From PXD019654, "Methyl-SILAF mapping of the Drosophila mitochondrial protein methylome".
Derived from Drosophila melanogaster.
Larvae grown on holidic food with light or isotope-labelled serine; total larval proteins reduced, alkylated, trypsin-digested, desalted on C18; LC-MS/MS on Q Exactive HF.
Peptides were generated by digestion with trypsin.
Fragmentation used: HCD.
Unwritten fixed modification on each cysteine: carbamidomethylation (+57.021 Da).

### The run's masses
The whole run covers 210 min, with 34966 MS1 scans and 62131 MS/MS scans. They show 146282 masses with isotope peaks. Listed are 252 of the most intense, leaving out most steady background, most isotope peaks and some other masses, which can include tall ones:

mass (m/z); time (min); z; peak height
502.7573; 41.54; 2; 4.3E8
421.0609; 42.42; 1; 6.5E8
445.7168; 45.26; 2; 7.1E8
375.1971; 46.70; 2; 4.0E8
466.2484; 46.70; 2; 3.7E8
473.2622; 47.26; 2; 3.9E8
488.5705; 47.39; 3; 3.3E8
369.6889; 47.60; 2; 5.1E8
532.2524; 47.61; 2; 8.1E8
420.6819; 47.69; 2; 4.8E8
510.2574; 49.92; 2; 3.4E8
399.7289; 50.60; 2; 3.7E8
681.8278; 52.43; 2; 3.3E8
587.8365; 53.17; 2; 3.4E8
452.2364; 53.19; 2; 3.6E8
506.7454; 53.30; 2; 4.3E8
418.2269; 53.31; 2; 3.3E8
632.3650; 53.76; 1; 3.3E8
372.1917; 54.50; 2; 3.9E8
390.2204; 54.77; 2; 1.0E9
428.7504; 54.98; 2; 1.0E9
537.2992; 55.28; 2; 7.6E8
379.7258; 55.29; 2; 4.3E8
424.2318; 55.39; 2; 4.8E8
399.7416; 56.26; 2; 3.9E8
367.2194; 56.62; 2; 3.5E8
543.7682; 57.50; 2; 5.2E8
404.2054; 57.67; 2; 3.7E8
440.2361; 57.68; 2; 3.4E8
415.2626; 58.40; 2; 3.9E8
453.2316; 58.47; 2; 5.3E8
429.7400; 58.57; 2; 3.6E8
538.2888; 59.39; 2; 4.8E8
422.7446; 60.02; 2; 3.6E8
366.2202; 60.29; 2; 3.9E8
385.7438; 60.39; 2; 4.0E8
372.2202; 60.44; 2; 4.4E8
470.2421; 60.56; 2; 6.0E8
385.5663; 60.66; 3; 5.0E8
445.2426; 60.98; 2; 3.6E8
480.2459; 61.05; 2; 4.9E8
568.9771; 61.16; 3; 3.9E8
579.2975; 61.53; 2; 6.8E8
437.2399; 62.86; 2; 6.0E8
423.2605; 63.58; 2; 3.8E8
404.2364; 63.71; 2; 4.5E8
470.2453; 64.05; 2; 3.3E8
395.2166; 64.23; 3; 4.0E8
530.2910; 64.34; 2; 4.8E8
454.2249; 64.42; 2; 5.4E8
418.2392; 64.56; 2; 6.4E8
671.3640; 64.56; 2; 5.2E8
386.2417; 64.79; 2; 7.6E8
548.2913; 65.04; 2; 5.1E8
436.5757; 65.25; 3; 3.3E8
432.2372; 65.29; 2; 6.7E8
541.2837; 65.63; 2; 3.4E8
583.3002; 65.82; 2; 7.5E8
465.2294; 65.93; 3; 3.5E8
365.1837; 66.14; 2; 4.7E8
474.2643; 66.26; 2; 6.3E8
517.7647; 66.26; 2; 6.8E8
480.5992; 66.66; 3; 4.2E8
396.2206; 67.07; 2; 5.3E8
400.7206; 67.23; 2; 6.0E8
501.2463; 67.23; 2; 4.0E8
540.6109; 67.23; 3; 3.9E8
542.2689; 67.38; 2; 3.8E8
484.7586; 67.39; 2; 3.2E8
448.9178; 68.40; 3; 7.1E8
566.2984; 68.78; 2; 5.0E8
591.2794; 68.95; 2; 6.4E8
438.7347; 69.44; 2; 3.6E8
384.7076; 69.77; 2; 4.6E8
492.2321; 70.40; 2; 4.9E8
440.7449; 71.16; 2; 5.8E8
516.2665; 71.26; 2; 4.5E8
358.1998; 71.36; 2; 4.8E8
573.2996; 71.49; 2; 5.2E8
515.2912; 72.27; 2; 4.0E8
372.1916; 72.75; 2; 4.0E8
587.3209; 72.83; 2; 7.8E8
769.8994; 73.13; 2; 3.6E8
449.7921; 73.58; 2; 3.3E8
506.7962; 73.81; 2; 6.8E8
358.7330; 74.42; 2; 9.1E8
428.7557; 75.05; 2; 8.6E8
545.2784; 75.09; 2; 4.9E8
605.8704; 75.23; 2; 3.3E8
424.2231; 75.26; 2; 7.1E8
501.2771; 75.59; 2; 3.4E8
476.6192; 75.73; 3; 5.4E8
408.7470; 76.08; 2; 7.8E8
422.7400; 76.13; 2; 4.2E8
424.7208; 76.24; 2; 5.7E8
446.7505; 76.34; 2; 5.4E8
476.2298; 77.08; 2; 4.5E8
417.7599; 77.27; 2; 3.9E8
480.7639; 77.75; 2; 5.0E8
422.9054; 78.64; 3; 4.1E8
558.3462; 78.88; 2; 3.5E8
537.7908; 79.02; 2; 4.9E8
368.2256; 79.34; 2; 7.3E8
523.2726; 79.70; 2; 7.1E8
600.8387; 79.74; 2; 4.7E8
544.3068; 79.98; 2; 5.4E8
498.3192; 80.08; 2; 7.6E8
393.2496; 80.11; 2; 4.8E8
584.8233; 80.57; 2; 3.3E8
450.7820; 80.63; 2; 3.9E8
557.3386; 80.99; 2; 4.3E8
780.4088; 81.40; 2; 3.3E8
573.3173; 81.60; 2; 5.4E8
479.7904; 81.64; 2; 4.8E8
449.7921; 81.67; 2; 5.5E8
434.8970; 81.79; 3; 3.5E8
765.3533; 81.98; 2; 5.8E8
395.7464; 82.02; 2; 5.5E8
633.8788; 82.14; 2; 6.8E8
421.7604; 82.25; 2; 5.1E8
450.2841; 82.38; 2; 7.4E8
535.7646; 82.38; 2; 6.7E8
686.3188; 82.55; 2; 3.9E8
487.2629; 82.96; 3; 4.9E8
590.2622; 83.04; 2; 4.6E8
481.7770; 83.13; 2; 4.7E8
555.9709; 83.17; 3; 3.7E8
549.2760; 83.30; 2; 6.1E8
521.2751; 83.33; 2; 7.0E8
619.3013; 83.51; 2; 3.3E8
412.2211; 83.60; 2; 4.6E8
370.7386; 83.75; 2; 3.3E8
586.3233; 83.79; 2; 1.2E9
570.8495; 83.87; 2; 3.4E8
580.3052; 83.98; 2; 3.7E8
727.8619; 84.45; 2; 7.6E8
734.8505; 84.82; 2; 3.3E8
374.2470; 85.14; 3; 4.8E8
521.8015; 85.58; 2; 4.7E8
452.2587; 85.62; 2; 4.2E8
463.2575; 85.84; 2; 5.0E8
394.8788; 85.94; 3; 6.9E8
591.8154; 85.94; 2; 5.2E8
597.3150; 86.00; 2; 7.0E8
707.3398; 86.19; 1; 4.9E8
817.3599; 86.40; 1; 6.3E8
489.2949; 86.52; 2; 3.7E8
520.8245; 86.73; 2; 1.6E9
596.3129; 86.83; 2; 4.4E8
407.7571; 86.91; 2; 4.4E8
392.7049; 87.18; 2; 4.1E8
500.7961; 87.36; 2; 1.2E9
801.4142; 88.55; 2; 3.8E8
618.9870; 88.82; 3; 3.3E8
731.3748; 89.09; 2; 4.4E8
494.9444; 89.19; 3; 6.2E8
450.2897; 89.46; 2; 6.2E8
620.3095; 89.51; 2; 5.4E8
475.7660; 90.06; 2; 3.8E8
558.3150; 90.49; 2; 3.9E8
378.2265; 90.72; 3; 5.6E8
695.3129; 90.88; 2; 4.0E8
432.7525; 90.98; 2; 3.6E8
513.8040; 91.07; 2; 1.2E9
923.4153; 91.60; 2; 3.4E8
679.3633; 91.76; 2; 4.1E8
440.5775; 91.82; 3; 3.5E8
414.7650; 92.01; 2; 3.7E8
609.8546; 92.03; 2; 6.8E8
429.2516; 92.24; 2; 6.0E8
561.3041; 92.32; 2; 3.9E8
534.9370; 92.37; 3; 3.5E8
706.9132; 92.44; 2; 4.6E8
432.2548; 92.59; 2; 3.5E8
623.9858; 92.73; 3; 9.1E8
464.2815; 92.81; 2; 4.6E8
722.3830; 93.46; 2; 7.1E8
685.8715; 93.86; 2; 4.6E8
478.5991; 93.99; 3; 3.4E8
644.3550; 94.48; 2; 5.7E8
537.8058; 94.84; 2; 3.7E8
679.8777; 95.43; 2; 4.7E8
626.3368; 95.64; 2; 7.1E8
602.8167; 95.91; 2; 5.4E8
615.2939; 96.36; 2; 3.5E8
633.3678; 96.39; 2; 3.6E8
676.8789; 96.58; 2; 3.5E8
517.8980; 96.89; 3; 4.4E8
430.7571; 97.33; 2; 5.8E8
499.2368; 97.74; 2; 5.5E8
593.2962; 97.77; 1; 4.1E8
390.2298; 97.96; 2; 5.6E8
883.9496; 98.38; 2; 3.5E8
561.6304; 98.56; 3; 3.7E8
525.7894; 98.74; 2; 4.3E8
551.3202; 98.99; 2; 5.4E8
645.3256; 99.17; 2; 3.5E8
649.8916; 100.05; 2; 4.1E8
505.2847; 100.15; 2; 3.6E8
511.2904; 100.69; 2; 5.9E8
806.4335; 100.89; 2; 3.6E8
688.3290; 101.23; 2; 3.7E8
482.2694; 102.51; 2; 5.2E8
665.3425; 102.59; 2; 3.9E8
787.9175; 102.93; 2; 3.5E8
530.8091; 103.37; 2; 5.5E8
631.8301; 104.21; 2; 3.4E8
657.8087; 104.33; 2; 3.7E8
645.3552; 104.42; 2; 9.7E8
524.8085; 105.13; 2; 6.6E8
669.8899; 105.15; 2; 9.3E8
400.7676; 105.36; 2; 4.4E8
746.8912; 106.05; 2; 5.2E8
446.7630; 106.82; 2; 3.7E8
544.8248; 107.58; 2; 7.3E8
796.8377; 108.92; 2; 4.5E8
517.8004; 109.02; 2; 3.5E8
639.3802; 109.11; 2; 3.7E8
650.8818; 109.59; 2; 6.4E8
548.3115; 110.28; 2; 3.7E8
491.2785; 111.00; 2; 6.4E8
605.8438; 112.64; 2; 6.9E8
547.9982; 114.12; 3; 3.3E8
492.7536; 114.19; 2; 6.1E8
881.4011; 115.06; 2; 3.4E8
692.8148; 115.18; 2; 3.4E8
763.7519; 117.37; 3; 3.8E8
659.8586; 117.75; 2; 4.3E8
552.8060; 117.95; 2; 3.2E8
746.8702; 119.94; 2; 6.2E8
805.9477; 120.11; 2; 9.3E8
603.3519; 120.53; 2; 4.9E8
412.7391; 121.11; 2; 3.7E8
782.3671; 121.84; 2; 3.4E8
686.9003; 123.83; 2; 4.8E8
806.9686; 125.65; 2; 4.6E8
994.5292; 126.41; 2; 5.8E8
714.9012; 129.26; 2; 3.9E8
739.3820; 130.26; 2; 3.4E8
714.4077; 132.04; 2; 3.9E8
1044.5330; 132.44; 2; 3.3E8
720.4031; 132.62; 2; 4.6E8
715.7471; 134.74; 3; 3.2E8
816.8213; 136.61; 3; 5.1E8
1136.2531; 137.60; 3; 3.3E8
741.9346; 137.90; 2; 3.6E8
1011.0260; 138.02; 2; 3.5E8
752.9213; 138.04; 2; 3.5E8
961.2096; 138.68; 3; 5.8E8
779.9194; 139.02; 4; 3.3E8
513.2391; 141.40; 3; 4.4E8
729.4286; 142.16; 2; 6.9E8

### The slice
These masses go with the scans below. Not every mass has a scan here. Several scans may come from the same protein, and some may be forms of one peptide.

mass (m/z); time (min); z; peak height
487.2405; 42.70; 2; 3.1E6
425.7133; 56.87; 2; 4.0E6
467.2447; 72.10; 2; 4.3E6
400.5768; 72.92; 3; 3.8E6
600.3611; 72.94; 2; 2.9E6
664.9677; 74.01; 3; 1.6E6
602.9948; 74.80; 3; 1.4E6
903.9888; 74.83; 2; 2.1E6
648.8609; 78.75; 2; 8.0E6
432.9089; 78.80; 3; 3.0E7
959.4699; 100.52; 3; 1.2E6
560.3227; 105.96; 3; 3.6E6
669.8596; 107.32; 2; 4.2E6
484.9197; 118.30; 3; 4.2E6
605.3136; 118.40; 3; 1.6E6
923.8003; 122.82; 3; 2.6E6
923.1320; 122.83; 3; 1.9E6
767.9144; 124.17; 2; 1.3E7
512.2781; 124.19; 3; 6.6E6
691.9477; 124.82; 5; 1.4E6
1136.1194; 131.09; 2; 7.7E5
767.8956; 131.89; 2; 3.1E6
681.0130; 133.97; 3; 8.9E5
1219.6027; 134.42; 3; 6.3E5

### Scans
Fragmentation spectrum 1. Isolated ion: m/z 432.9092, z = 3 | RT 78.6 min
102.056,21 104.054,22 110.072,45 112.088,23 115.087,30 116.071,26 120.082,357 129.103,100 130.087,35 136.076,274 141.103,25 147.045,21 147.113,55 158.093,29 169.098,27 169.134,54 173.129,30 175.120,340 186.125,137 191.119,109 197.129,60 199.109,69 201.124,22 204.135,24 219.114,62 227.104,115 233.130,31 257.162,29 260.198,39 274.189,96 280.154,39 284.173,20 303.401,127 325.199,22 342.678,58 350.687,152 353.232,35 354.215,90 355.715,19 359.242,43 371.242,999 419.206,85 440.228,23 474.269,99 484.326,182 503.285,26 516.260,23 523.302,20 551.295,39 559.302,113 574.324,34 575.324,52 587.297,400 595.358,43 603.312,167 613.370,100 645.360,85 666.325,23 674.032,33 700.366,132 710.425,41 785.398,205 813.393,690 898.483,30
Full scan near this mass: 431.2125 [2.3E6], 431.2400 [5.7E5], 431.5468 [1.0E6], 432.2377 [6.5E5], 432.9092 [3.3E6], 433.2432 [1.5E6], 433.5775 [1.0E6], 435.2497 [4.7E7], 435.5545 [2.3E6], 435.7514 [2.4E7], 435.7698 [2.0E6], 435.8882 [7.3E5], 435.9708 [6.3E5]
Ion assignments:
y1 +R	175.120
y2 +V	274.189
y3 +P	371.242
y3^2+	186.125
y4 +I	484.326
y5 +E	613.370
y6 +P	710.425
y6^2+	355.715
y10^2+	575.324
b3 +FDR	419.206
b4 +P	516.260
b5 +A	587.297
b6^2+ +P	342.678
b7 +E	813.393
y1-NH3	158.093
y2-NH3	257.162
y3-H2O	353.232
y3-NH3	354.215
y5-H2O	595.358
a5	559.302
a7	785.398
int(PA-CO)	141.103
int(PA)	169.098
int(PV-CO)	169.134
int(PV)	197.129
int(PE-CO)	199.109
int(PE)	227.104
int(RPA)	325.199
int(DRPA)	440.228
imm. E	102.056
imm. R-NH3	112.088
imm. F	120.082
Peptide call: FDRPAPEIPVR (99%)

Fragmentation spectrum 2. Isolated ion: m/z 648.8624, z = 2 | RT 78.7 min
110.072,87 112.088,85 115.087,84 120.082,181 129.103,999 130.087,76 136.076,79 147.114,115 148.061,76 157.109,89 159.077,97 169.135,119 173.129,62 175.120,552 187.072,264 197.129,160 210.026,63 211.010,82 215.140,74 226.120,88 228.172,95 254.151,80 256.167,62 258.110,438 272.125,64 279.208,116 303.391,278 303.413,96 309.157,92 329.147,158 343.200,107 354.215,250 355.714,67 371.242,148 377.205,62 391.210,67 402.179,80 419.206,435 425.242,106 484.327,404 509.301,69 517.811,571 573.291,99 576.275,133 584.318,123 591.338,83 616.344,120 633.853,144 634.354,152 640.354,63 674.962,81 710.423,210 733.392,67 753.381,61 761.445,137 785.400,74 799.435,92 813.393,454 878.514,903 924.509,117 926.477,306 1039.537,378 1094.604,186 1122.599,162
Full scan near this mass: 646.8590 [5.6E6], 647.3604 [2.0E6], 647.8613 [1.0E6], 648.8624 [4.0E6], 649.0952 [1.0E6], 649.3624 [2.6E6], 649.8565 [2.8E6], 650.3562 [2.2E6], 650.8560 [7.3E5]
The same neutral mass as scan 1, at another charge and at about the same time. The peaks in common include scan 1's b3, b7, y1, y3, y4, y6 and y6^2+.
Ion assignments:
y1 +R	175.120
y3 +PV	371.242
y4 +I	484.327
y6 +PE	710.423
y6^2+	355.714
y8 +PA	878.514
y9^2+ +R	517.811
b3 +FDR	419.206
b7	813.393
b8 +I	926.477
b10 +PV	1122.599
y1-H2O	157.109
y3-NH3	354.215
y9-NH3^2+	509.301
b3-NH3	402.179
a3	391.210
a7	785.400
a10	1094.604
int(PV-CO)	169.135
int(PV)	197.129
imm. R-NH3	112.088
imm. F	120.082
Peptide call: FDRPAPEIPVR (99%)

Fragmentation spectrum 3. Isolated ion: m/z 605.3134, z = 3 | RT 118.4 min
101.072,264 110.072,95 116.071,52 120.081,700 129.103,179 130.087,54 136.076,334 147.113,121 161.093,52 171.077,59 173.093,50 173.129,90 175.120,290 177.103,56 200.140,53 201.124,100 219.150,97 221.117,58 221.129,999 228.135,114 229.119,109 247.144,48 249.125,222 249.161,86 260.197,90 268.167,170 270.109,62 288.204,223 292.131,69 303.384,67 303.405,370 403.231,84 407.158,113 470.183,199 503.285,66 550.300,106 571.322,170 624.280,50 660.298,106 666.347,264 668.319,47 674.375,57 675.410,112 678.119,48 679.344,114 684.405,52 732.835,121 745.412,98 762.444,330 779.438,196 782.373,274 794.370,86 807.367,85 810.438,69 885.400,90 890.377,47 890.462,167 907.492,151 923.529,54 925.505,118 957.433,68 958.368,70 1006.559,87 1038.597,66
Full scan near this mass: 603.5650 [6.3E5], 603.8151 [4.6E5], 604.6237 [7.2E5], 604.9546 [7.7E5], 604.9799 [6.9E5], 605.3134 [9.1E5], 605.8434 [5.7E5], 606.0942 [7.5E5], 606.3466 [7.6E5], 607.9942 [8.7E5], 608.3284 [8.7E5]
Ion assignments:
y1 +K	147.113
y2 +L	260.197
y4 +QD	503.285
y5 +Y	666.347
y6 +I	779.438
y7 +Q	907.492
y8 +V	1006.559
b6	660.298
b7 +F	807.367
y1-H2O	129.103
y1-NH3	130.087
y7-NH3	890.462
b2-H2O	171.077
a2	161.093
int(YQD)	407.158
imm. Q	101.072
imm. F	120.081
imm. Y	136.076
Peptide call: STQSQQFVQIYQDLK picked at isotope +1 (99%)

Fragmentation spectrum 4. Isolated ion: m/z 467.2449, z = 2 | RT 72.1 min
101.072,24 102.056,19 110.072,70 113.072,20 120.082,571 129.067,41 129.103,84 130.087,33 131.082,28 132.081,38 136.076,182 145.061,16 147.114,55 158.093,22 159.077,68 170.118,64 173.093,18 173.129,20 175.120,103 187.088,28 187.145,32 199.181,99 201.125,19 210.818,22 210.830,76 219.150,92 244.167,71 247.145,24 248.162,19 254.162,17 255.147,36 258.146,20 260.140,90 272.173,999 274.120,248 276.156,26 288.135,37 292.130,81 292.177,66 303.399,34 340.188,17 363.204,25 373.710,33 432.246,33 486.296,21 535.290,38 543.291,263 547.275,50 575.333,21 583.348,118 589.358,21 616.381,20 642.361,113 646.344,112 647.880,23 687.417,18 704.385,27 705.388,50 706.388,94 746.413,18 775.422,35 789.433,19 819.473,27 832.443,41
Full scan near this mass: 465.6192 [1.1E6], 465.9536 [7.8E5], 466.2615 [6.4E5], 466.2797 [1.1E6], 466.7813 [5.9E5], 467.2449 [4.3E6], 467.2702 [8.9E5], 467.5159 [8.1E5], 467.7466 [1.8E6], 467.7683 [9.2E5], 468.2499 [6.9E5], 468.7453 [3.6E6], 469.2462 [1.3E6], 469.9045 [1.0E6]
Ion assignments:
y1 +R	175.120
y2 +P	272.173
y5 +GVD	543.291
y6 +V	642.361
y7 +F	789.433
b2 +GS	145.061
b3 +F	292.130
y1-NH3	158.093
y2-H2O	254.162
y2-NH3	255.147
b3-H2O	274.120
int(FV-CO)	219.150
int(FV)	247.145
imm. F	120.082
Peptide call: GSFVGVDPR (99%)

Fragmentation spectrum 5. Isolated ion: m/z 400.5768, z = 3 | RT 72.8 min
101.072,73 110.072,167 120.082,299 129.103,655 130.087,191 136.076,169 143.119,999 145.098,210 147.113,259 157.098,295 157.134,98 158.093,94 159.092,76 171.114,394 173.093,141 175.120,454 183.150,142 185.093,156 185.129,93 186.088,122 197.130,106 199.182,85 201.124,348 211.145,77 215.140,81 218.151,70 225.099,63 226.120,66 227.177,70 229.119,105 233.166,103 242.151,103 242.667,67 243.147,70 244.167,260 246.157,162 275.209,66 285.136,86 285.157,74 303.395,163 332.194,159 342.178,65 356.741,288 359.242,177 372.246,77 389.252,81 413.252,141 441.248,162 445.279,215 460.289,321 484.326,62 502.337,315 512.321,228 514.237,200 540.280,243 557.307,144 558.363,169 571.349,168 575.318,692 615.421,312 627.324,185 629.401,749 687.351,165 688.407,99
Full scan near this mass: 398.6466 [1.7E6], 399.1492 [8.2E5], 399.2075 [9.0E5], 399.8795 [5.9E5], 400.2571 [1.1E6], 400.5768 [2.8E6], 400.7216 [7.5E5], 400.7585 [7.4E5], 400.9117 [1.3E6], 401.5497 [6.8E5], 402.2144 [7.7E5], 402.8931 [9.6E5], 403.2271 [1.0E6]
Ion assignments:
y1 +R	175.120
y2 +A	246.157
y3 +L	359.242
y4 +T	460.289
y5 +D	575.318
y6 +L	688.407
b4	413.252
b5 +V	512.321
y1-NH3	158.093
y5-H2O	557.307
b2-NH3	211.145
a5	484.326
int(GQV)	285.157
imm. Q	101.072
Peptide call: VKGQVLDTLAR (99%)

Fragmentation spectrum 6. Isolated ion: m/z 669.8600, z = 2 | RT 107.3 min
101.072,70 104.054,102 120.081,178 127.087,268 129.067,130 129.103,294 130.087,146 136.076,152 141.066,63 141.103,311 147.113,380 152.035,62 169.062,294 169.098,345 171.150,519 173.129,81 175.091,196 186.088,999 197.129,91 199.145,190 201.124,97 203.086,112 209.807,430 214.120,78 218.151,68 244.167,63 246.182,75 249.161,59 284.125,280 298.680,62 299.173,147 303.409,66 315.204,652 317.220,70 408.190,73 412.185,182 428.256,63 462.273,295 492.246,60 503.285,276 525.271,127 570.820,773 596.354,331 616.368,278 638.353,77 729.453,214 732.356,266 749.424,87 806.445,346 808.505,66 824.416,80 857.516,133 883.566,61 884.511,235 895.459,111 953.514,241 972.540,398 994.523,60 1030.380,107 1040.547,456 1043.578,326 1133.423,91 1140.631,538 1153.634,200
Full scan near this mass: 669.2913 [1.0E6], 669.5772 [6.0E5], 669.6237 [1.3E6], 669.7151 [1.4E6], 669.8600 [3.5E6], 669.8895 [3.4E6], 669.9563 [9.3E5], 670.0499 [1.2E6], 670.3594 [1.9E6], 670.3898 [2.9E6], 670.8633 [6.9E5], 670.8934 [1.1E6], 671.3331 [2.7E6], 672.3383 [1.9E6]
Ion assignments:
y1 +K	147.113
y2 +A	218.151
y3 +P	315.204
y4 +F	462.273
y7 +STV	749.424
y8 +G	806.445
y9 +F	953.514
y10 +S	1040.547
y11 +L	1153.634
b2 +GQ	186.088
b3 +L	299.173
y1-H2O	129.103
y1-NH3	130.087
y2-NH3	201.124
b2-NH3	169.062
imm. Q	101.072
imm. F	120.081
Peptide call: GQLSFGSTVFPAK (99%)
Another precursor seems to contribute: VVPADQLLGEAVK [z=2] - b2 199.145, y2 246.182, y3 317.220, y5 503.285, y6 616.368, y7 729.453, y8 857.516, y9 972.540, y10 1043.578, y11 1140.631

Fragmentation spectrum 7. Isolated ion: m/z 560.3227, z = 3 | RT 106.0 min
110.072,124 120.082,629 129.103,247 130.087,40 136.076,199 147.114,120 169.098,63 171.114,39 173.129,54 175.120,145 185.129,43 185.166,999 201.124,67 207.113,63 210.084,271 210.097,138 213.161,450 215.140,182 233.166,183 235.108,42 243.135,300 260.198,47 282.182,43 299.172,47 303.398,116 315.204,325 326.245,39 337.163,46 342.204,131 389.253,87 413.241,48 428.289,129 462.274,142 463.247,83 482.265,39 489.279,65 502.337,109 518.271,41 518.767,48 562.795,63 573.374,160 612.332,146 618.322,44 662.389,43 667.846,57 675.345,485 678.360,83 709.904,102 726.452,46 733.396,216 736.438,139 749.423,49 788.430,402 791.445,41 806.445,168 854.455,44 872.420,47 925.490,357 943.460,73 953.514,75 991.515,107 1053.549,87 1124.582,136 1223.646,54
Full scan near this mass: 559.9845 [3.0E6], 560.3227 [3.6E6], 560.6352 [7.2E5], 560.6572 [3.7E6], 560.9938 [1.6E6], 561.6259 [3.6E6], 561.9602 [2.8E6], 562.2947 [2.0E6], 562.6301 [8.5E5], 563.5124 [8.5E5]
Compared with scan 6, this peptide measures about 340.24 Da heavier. Shared peaks include scan 6's y1, y3, y4, y7, y8 and y9.
Ion assignments:
y1 +K	147.114
y3 +PA	315.204
y4 +F	462.274
y6 +TV	662.389
y7 +S	749.423
y8 +G	806.445
y9 +F	953.514
b2 +VL	213.161
b7	726.452
y1-H2O	129.103
y1-NH3	130.087
y2-NH3	201.124
y8-H2O	788.430
a2	185.166
int(GQL)	299.172
imm. F	120.082
Peptide call: VLKGQLSFGSTVFPAK (98%)

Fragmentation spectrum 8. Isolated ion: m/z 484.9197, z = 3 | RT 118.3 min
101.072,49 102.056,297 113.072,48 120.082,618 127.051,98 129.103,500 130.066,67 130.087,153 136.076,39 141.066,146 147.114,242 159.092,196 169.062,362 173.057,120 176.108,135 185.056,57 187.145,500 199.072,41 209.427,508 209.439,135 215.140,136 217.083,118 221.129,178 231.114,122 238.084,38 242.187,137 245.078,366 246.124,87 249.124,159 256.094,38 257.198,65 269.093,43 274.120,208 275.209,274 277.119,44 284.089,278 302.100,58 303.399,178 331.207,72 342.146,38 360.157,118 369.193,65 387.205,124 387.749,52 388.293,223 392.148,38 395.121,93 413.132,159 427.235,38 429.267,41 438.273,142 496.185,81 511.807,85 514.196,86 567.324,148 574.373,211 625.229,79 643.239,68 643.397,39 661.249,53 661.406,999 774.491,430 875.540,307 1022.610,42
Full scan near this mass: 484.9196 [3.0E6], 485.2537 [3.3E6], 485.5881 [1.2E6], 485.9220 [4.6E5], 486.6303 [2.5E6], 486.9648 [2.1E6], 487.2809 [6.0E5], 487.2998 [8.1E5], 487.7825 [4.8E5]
Ion assignments:
y1 +K	147.114
y2 +K	275.209
y3 +L	388.293
y4 +W	574.373
y5 +S	661.406
y5^2+	331.207
y6 +L	774.491
y6^2+	387.749
y7 +T	875.540
y7^2+	438.273
y8 +F	1022.610
y8^2+	511.807
b3 +EGD	302.100
y1-H2O	129.103
y1-NH3	130.087
y2-H2O	257.198
y5-H2O	643.397
y7-H2O^2+	429.267
y9-H2O^2+	567.324
b2-H2O	169.062
b3-H2O	284.089
b4-H2O	413.132
b6-H2O	661.249
a1	102.056
int(GD)	173.057
int(TL-CO)	187.145
int(TL)	215.140
int(DE-CO)	217.083
int(FT-CO)	221.129
int(FT-H2O)	231.114
int(LK)	242.187
int(DE)	245.078
int(SW-CO)	246.124
int(FT)	249.124
int(SW)	274.120
int(EF)	277.119
int(LSW-H2O)	369.193
int(LSW)	387.205
int(DEF)	392.148
imm. F	120.082
imm. W	159.092
Peptide call: EGDEFTLSWLKK (99%)

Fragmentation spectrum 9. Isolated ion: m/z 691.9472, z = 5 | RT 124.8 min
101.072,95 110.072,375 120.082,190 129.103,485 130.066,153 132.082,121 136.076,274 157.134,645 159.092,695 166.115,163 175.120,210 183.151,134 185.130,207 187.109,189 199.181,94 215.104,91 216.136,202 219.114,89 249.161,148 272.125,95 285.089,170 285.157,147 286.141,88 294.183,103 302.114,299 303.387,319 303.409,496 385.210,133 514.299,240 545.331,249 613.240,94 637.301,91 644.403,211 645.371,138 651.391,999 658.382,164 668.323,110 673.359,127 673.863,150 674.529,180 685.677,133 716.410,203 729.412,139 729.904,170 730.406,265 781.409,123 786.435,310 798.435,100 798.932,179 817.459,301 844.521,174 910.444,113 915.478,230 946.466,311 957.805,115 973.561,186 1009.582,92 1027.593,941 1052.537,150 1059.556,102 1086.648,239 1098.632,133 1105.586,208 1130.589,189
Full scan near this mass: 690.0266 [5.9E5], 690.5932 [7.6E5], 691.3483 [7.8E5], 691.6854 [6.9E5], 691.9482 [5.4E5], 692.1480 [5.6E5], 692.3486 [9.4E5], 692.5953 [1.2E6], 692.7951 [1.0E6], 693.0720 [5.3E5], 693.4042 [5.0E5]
Ion assignments:
y1 +R	175.120
y7	729.412
y8 +G	786.435
y9 +E	915.478
y10 +H	1052.537
b2 +AL	185.130
y8-NH3^2+	385.210
a2	157.134
int(DVG)	272.125
int(GLD)	286.141
imm. H	110.072
imm. F	120.082
imm. Y	136.076
imm. W	159.092
Peptide call: ALWDVGLDYGHGTGHGVGHFLNVHEGPMGVGIR picked at isotope +1 (60%)

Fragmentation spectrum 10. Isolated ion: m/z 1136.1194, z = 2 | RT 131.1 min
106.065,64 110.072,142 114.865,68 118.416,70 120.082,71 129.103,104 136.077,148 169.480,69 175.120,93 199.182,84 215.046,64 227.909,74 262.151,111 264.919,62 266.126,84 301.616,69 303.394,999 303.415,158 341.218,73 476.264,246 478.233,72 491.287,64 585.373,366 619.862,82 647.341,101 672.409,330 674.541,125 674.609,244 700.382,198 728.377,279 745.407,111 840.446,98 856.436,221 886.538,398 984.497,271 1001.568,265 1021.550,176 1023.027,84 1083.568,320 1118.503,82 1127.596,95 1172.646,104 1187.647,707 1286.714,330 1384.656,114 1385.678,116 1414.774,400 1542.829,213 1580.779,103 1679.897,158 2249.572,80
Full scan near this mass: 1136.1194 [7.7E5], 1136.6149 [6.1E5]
Ion assignments:
y1 +R	175.120
y2 +S	262.151
y5 +PIL	585.373
y6 +S	672.409
y8 +TL	886.538
y9 +D	1001.568
y10 +W	1187.647
y11 +V	1286.714
y12 +Q	1414.774
y13 +Q	1542.829
y14 +H	1679.897
y14^2+	840.446
b3 +LLN	341.218
b6 +SYH	728.377
b7 +Q	856.436
b8 +Q	984.497
b9 +V	1083.568
b11 +WD	1384.656
b13-H2O	1580.779
a2	199.182
a6	700.382
int(HQ)	266.126
int(LNSY)	478.233
imm. H	110.072
imm. Y	136.077
Peptide call: LLNSYHQQVWDTLSPILSR picked at isotope +1 (90%)

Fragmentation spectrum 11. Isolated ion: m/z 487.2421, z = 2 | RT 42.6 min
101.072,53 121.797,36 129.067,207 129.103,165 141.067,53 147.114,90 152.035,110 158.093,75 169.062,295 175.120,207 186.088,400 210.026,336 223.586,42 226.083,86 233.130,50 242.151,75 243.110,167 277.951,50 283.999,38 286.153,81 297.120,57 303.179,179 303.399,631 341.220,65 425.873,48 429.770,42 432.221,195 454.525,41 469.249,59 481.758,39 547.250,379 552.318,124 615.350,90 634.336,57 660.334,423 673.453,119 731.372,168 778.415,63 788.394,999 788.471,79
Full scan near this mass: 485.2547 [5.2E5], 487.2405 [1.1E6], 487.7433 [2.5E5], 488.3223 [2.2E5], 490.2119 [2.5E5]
Ion assignments:
y1 +R	175.120
y2 +Q	303.179
y3 +E	432.221
y4 +D	547.250
y5 +L	660.334
y6 +A	731.372
y7 +G	788.394
b2 +GQ	186.088
b3 +G	243.110
y2-NH3	286.153
b2-NH3	169.062
b3-NH3	226.083
b4-NH3	297.120
a2	158.093
int(GA)	129.067
int(GAL)	242.151
imm. Q	101.072
Peptide call: GQGALDEQR (99%)

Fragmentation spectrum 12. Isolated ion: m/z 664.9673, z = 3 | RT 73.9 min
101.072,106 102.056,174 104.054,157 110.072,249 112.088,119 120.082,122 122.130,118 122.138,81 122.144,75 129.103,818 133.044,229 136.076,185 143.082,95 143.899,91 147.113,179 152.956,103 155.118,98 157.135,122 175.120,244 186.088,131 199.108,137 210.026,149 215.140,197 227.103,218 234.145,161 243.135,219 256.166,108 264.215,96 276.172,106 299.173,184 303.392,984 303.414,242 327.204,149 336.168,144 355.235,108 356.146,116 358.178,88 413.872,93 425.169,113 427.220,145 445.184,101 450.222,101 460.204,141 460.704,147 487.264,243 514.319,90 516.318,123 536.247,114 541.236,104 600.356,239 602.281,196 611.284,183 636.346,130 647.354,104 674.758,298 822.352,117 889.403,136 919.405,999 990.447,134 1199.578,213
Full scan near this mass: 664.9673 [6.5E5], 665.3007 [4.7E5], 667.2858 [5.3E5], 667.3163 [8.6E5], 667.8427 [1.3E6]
Ion assignments:
y1 +K	147.113
y2 +S	234.145
y4 +SE	450.222
y7 +EQD	822.352
y8 +P	919.405
y8^2+	460.204
b2 +LE	243.135
y1-H2O	129.103
b4-H2O	427.220
a2	215.140
int(PEE)	356.146
imm. Q	101.072
imm. E	102.056
imm. C(cam)	133.044
y8^2+ isotope	460.704
Peptide call: LETTPEECLPEQDSESK picked at isotope +1 (90%)

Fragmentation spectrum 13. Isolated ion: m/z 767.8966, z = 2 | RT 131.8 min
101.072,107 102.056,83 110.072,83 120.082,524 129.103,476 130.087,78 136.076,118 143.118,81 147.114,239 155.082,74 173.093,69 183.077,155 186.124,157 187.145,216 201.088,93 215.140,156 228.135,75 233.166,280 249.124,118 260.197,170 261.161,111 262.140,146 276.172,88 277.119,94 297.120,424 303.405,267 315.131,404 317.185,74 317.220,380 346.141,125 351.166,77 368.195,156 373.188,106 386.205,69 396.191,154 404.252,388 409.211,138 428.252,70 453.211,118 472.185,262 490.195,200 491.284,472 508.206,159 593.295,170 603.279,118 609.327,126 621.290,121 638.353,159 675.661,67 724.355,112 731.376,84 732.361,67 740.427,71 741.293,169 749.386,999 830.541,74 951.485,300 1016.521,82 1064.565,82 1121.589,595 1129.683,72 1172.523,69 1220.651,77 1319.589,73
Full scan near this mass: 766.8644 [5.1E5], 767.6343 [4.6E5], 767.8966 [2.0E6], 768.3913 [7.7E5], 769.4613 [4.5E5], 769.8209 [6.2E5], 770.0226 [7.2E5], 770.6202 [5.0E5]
Ion assignments:
y2 +KD	262.140
y3 +F	409.211
y5 +SL	609.327
y6 +D	724.355
y8 +NI	951.485
y9 +I	1064.565
y10 +G	1121.589
y11 +V	1220.651
b2 +EA	201.088
b3 +N	315.131
b2-H2O	183.077
b3-H2O	297.120
b4-H2O	396.191
b5-H2O	453.211
a1	102.056
a2	173.093
imm. F	120.082
Peptide call: EANVGINIDSLFKD (99%)

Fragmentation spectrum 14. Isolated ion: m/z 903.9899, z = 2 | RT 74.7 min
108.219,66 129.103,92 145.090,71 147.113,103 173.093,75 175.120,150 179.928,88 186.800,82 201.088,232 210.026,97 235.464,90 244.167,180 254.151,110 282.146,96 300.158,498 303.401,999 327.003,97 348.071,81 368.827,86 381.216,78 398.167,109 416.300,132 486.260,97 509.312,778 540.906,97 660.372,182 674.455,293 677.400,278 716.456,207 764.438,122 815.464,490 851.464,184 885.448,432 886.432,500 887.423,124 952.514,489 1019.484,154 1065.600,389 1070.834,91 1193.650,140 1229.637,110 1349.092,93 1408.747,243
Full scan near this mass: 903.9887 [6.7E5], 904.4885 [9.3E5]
Ion assignments:
y1 +K	147.113
y2 +P	244.167
y5 +PPA	509.312
y7 +PA	677.400
y8 +S	764.438
y9 +S	851.464
y10 +T	952.514
y11 +I	1065.600
y12 +Q	1193.650
y14 +SQ	1408.747
b2 +EA	201.088
b3 +V	300.158
b5 +VS	486.260
y1-H2O	129.103
y7-NH3	660.372
b3-H2O	282.146
b4-H2O	381.216
a2	173.093
Peptide call: EAVVSQQITSSPAPPAPK (99%)

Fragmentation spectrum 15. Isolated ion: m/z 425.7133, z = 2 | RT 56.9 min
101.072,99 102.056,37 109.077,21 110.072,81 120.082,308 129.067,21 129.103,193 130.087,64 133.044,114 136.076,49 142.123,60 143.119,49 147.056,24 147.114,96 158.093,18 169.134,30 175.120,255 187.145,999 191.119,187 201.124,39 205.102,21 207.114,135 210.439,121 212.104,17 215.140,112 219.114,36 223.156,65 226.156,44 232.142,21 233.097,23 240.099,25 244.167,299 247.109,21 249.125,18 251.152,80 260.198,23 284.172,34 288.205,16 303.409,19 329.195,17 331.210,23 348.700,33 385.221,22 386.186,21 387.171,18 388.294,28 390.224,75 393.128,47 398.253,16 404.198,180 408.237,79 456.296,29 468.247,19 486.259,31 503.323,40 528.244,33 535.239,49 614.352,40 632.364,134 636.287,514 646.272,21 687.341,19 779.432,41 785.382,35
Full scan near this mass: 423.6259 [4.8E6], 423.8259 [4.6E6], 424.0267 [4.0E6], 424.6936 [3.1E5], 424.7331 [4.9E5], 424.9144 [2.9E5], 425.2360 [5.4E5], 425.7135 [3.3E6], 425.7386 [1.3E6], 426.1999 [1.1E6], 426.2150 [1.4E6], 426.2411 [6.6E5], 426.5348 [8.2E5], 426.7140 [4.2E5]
Ion assignments:
y1 +K	147.114
y2 +P	244.167
y3 +C	404.198
y4 +M	535.239
y5 +T	636.287
b2 +TI	215.140
y1-H2O	129.103
y1-NH3	130.087
y2-H2O	226.156
y3-H2O	386.186
y3-NH3	387.171
a2	187.145
int(TM-CO)	205.102
int(TM)	233.097
int(TMC)	393.128
imm. C(cam)	133.044
Peptide call: TITMCPK (99%)

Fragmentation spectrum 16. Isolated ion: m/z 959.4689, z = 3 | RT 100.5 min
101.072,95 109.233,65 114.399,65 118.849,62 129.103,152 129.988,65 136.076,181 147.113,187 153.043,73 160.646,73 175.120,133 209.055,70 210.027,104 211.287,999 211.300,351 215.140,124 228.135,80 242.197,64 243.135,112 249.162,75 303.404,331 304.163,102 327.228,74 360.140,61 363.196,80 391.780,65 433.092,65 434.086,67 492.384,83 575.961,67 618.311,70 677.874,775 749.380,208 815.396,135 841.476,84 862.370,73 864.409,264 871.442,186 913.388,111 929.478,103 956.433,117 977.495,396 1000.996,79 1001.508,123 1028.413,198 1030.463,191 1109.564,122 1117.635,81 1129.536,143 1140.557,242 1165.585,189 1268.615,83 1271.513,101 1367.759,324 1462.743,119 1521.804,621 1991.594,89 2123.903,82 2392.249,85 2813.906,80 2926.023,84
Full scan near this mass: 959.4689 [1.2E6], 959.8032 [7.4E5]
Ion assignments:
y1 +R	175.120
y7	749.380
y8 +D	864.409
y9 +L	977.495
y10 +Y	1140.557
y11 +Q	1268.615
b7	841.476
b9 +YL	1117.635
imm. Q	101.072
imm. Y	136.076
Peptide call: KINDKEIYLCDSGAQYLDGTTDVTR picked at isotope +1 (90%)

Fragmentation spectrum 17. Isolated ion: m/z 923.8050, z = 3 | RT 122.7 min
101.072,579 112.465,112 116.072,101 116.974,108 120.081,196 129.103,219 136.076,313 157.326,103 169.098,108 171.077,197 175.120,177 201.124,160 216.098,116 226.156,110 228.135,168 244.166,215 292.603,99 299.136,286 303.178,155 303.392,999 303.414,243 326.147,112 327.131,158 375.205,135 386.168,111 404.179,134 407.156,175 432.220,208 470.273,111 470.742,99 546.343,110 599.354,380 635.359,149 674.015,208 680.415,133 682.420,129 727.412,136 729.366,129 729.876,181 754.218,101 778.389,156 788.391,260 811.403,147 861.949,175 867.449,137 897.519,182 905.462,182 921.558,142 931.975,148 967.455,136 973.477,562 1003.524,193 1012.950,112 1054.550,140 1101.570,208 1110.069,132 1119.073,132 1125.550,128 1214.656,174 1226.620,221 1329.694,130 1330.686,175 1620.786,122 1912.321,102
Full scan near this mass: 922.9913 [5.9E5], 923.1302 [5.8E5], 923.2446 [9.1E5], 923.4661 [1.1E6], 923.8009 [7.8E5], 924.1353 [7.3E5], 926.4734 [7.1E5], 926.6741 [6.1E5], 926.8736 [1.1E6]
Ion assignments:
y1 +R	175.120
y2 +Q	303.178
y3 +E	432.220
y7	788.391
y9 +GQ	973.477
y10 +K	1101.570
y11 +L	1214.656
y12 +D	1329.694
y13^2+ +Q	729.366
y14 +Y	1620.786
y15^2+ +I	867.449
y18^2+ +FVQ	1054.550
b4	404.179
y19-NH3^2+	1110.069
b2-H2O	171.077
b3-H2O	299.136
b4-H2O	386.168
int(QFV)	375.205
int(YQD)	407.156
imm. Q	101.072
imm. F	120.081
imm. Y	136.076
y12 isotope	1330.686
Peptide call: STQSQQFVQIYQDLKGQGALDEQR picked at isotope +2 (50%); alternatively STQSQQ[+0.9840]FVQIYQDLKGQGALDEQR picked at isotope +1 (30%); alternatively STQSQQFVQ[+0.9840]IYQDLKGQGALDEQR picked at isotope +1 (10%)
Deamidation and a 13C precursor both add about 1 Da.

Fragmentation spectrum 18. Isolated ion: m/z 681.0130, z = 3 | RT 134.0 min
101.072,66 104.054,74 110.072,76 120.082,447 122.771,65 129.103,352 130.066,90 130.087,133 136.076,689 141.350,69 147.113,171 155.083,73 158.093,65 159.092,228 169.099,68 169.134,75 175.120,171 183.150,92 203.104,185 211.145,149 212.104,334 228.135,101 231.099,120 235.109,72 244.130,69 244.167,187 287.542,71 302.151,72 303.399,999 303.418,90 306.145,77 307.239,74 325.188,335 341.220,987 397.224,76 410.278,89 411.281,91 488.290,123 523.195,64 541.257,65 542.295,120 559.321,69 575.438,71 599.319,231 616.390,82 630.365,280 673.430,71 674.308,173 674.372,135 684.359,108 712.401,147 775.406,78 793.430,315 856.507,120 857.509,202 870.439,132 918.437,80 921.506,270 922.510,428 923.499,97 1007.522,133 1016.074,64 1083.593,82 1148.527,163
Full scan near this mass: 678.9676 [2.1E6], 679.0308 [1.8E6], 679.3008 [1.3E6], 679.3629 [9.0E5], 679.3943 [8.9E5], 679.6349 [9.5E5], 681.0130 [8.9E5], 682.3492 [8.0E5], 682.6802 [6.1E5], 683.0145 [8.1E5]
Ion assignments:
y1 +K	147.113
y2 +P	244.167
y3 +P	341.220
y4 +F	488.290
y5 +A	559.321
y6 +A	630.365
y7 +Y	793.430
y9 +DV	1007.522
b2 +TE	231.099
b6	684.359
b7 +W	870.439
b9 +YD	1148.527
y1-H2O	129.103
y1-NH3	130.087
y5-NH3	542.295
a2	203.104
int(PI-CO)	183.150
int(PI)	211.145
int(YA)	235.109
int(DK)	244.130
int(YAA)	306.145
int(PIW)	397.224
imm. F	120.082
imm. Y	136.076
imm. W	159.092
Peptide call: TEDKPIWYDVYAAFPPK picked at isotope +1 (99%)

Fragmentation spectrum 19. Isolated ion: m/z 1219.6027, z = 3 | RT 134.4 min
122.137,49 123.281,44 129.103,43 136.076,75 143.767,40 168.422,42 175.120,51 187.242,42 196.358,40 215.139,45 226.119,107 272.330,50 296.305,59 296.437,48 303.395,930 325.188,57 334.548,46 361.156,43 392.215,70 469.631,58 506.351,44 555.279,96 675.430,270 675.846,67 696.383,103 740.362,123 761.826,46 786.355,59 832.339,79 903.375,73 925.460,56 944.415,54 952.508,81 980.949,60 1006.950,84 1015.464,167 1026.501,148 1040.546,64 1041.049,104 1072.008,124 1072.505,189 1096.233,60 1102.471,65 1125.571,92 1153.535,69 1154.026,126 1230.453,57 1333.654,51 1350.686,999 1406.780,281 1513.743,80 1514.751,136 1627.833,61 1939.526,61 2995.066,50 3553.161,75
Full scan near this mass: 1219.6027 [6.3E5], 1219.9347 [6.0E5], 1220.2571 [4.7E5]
Ion assignments: none made
Peptide call: no peptide assigned

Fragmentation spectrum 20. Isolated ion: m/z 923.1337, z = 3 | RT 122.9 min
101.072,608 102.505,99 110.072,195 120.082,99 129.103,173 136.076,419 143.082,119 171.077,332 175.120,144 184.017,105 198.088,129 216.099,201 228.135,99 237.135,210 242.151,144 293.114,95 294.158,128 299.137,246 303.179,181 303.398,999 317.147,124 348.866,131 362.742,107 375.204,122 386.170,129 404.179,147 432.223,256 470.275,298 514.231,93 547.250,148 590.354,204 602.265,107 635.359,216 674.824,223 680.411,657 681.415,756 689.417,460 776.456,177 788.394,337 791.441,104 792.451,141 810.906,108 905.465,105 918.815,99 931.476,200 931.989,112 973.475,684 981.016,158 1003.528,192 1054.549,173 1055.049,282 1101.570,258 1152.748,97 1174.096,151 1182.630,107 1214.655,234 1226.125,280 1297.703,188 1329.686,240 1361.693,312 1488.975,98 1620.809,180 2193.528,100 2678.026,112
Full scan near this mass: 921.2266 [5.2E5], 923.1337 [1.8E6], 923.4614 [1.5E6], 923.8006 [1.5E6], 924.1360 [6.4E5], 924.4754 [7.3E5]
Against scan 11, the neutral mass is about 1793.91 Da heavier. The peaks in common include scan 11's y1, y2, y3, y4 and y7.
Ion assignments:
y1 +R	175.120
y2 +Q	303.179
y3 +E	432.223
y4 +D	547.250
y7 +GAL	788.394
y9 +GQ	973.475
y10 +K	1101.570
y11 +L	1214.655
y12 +D	1329.686
y14 +YQ	1620.809
y14^2+	810.906
y16^2+ +QI	931.476
y17^2+ +V	981.016
y18^2+ +F	1054.549
y21^2+ +SQQ	1226.125
b3 +STQ	317.147
b4 +S	404.179
y20-NH3^2+	1174.096
b2-H2O	171.077
b3-H2O	299.137
b4-H2O	386.170
b5-H2O	514.231
int(GAL)	242.151
int(QFV)	375.204
imm. Q	101.072
imm. F	120.082
imm. Y	136.076
y18^2+ isotope	1055.049
Peptide call: STQSQQFVQIYQDLKGQGALDEQR (99%)

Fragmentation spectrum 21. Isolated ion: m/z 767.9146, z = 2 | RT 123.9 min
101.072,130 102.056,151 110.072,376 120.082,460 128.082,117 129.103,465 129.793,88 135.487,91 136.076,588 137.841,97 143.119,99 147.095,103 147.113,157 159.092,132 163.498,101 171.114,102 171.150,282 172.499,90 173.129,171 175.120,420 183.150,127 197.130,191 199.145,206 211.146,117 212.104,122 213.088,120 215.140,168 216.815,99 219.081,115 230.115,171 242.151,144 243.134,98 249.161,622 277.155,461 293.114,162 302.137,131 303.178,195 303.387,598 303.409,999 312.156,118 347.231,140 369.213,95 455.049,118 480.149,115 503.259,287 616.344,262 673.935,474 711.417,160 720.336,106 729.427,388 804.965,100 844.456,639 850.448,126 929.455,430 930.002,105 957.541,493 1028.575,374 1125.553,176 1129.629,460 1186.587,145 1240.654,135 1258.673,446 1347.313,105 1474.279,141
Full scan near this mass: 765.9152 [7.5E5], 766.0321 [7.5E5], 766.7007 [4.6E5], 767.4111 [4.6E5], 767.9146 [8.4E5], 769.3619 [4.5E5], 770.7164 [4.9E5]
Ion assignments:
y1 +R	175.120
y2 +Q	303.178
y4 +AE	503.259
y5 +L	616.344
y6 +L	729.427
y7 +D	844.456
y8 +L	957.541
y9 +A	1028.575
y10 +T	1129.629
y11 +E	1258.673
b2 +IY	277.155
y6-H2O	711.417
y11-H2O	1240.654
a2	249.161
int(ETA)	302.137
imm. Q	101.072
imm. E	102.056
imm. Y	136.076
Peptide call: IYETALDLLAEQR (99%)

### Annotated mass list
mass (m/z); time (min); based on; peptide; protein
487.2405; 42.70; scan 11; GQGALDEQR; mRpS23
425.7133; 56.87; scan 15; TITMCPK; ApepP
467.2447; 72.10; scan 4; GSFVGVDPR; ApepP
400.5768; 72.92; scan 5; VKGQVLDTLAR; ApepP
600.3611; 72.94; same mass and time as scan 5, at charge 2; VKGQVLDTLAR; ApepP
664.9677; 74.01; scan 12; LETTPEECLPEQDSESK picked at isotope +1; mRpS23
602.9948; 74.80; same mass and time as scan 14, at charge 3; EAVVSQQITSSPAPPAPK; mRpS23
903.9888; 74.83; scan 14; EAVVSQQITSSPAPPAPK; mRpS23
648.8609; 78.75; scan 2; FDRPAPEIPVR; mRpS23
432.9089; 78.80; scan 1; FDRPAPEIPVR; mRpS23
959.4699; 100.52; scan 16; KINDKEIYLCDSGAQYLDGTTDVTR picked at isotope +1; ApepP
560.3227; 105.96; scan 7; VLKGQLSFGSTVFPAK; ApepP
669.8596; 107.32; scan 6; GQLSFGSTVFPAK; ApepP
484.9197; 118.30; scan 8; EGDEFTLSWLKK; ApepP
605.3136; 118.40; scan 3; STQSQQFVQIYQDLK picked at isotope +1; mRpS23
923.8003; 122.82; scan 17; STQSQQFVQIYQDLKGQGALDEQR picked at isotope +2 (uncertain); mRpS23
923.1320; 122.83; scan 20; STQSQQFVQIYQDLKGQGALDEQR; mRpS23
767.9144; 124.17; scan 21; IYETALDLLAEQR; mRpS23
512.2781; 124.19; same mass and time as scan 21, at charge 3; IYETALDLLAEQR; mRpS23
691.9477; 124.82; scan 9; ALWDVGLDYGHGTGHGVGHFLNVHEGPMGVGIR picked at isotope +1 (uncertain); ApepP, if the peptide is right
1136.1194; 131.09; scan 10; LLNSYHQQVWDTLSPILSR picked at isotope +1; ApepP
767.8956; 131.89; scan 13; EANVGINIDSLFKD; mRpS23
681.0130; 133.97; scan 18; TEDKPIWYDVYAAFPPK picked at isotope +1; mRpS23
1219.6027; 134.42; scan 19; unknown; -

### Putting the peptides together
- Scans 1, 2, 3, 11, 12, 13, 14, 17, 18, 20 and 21: 9 peptides of Small ribosomal subunit protein mS23 (mRpS23, Q8IP62). These scans cover residues 27-43, 48-58, 89-125, 130-146, 155-172 and 176-189 of its 189 residues.
- Scans 4, 5, 6, 7, 8, 10, 15 and 16: 8 peptides of Xaa-Pro aminopeptidase ApepP (ApepP, Q9VJG0). These scans cover residues 114-122, 398-422, 440-466, 555-561 and 578-608 of its 613 residues. Scan 9 may belong here too.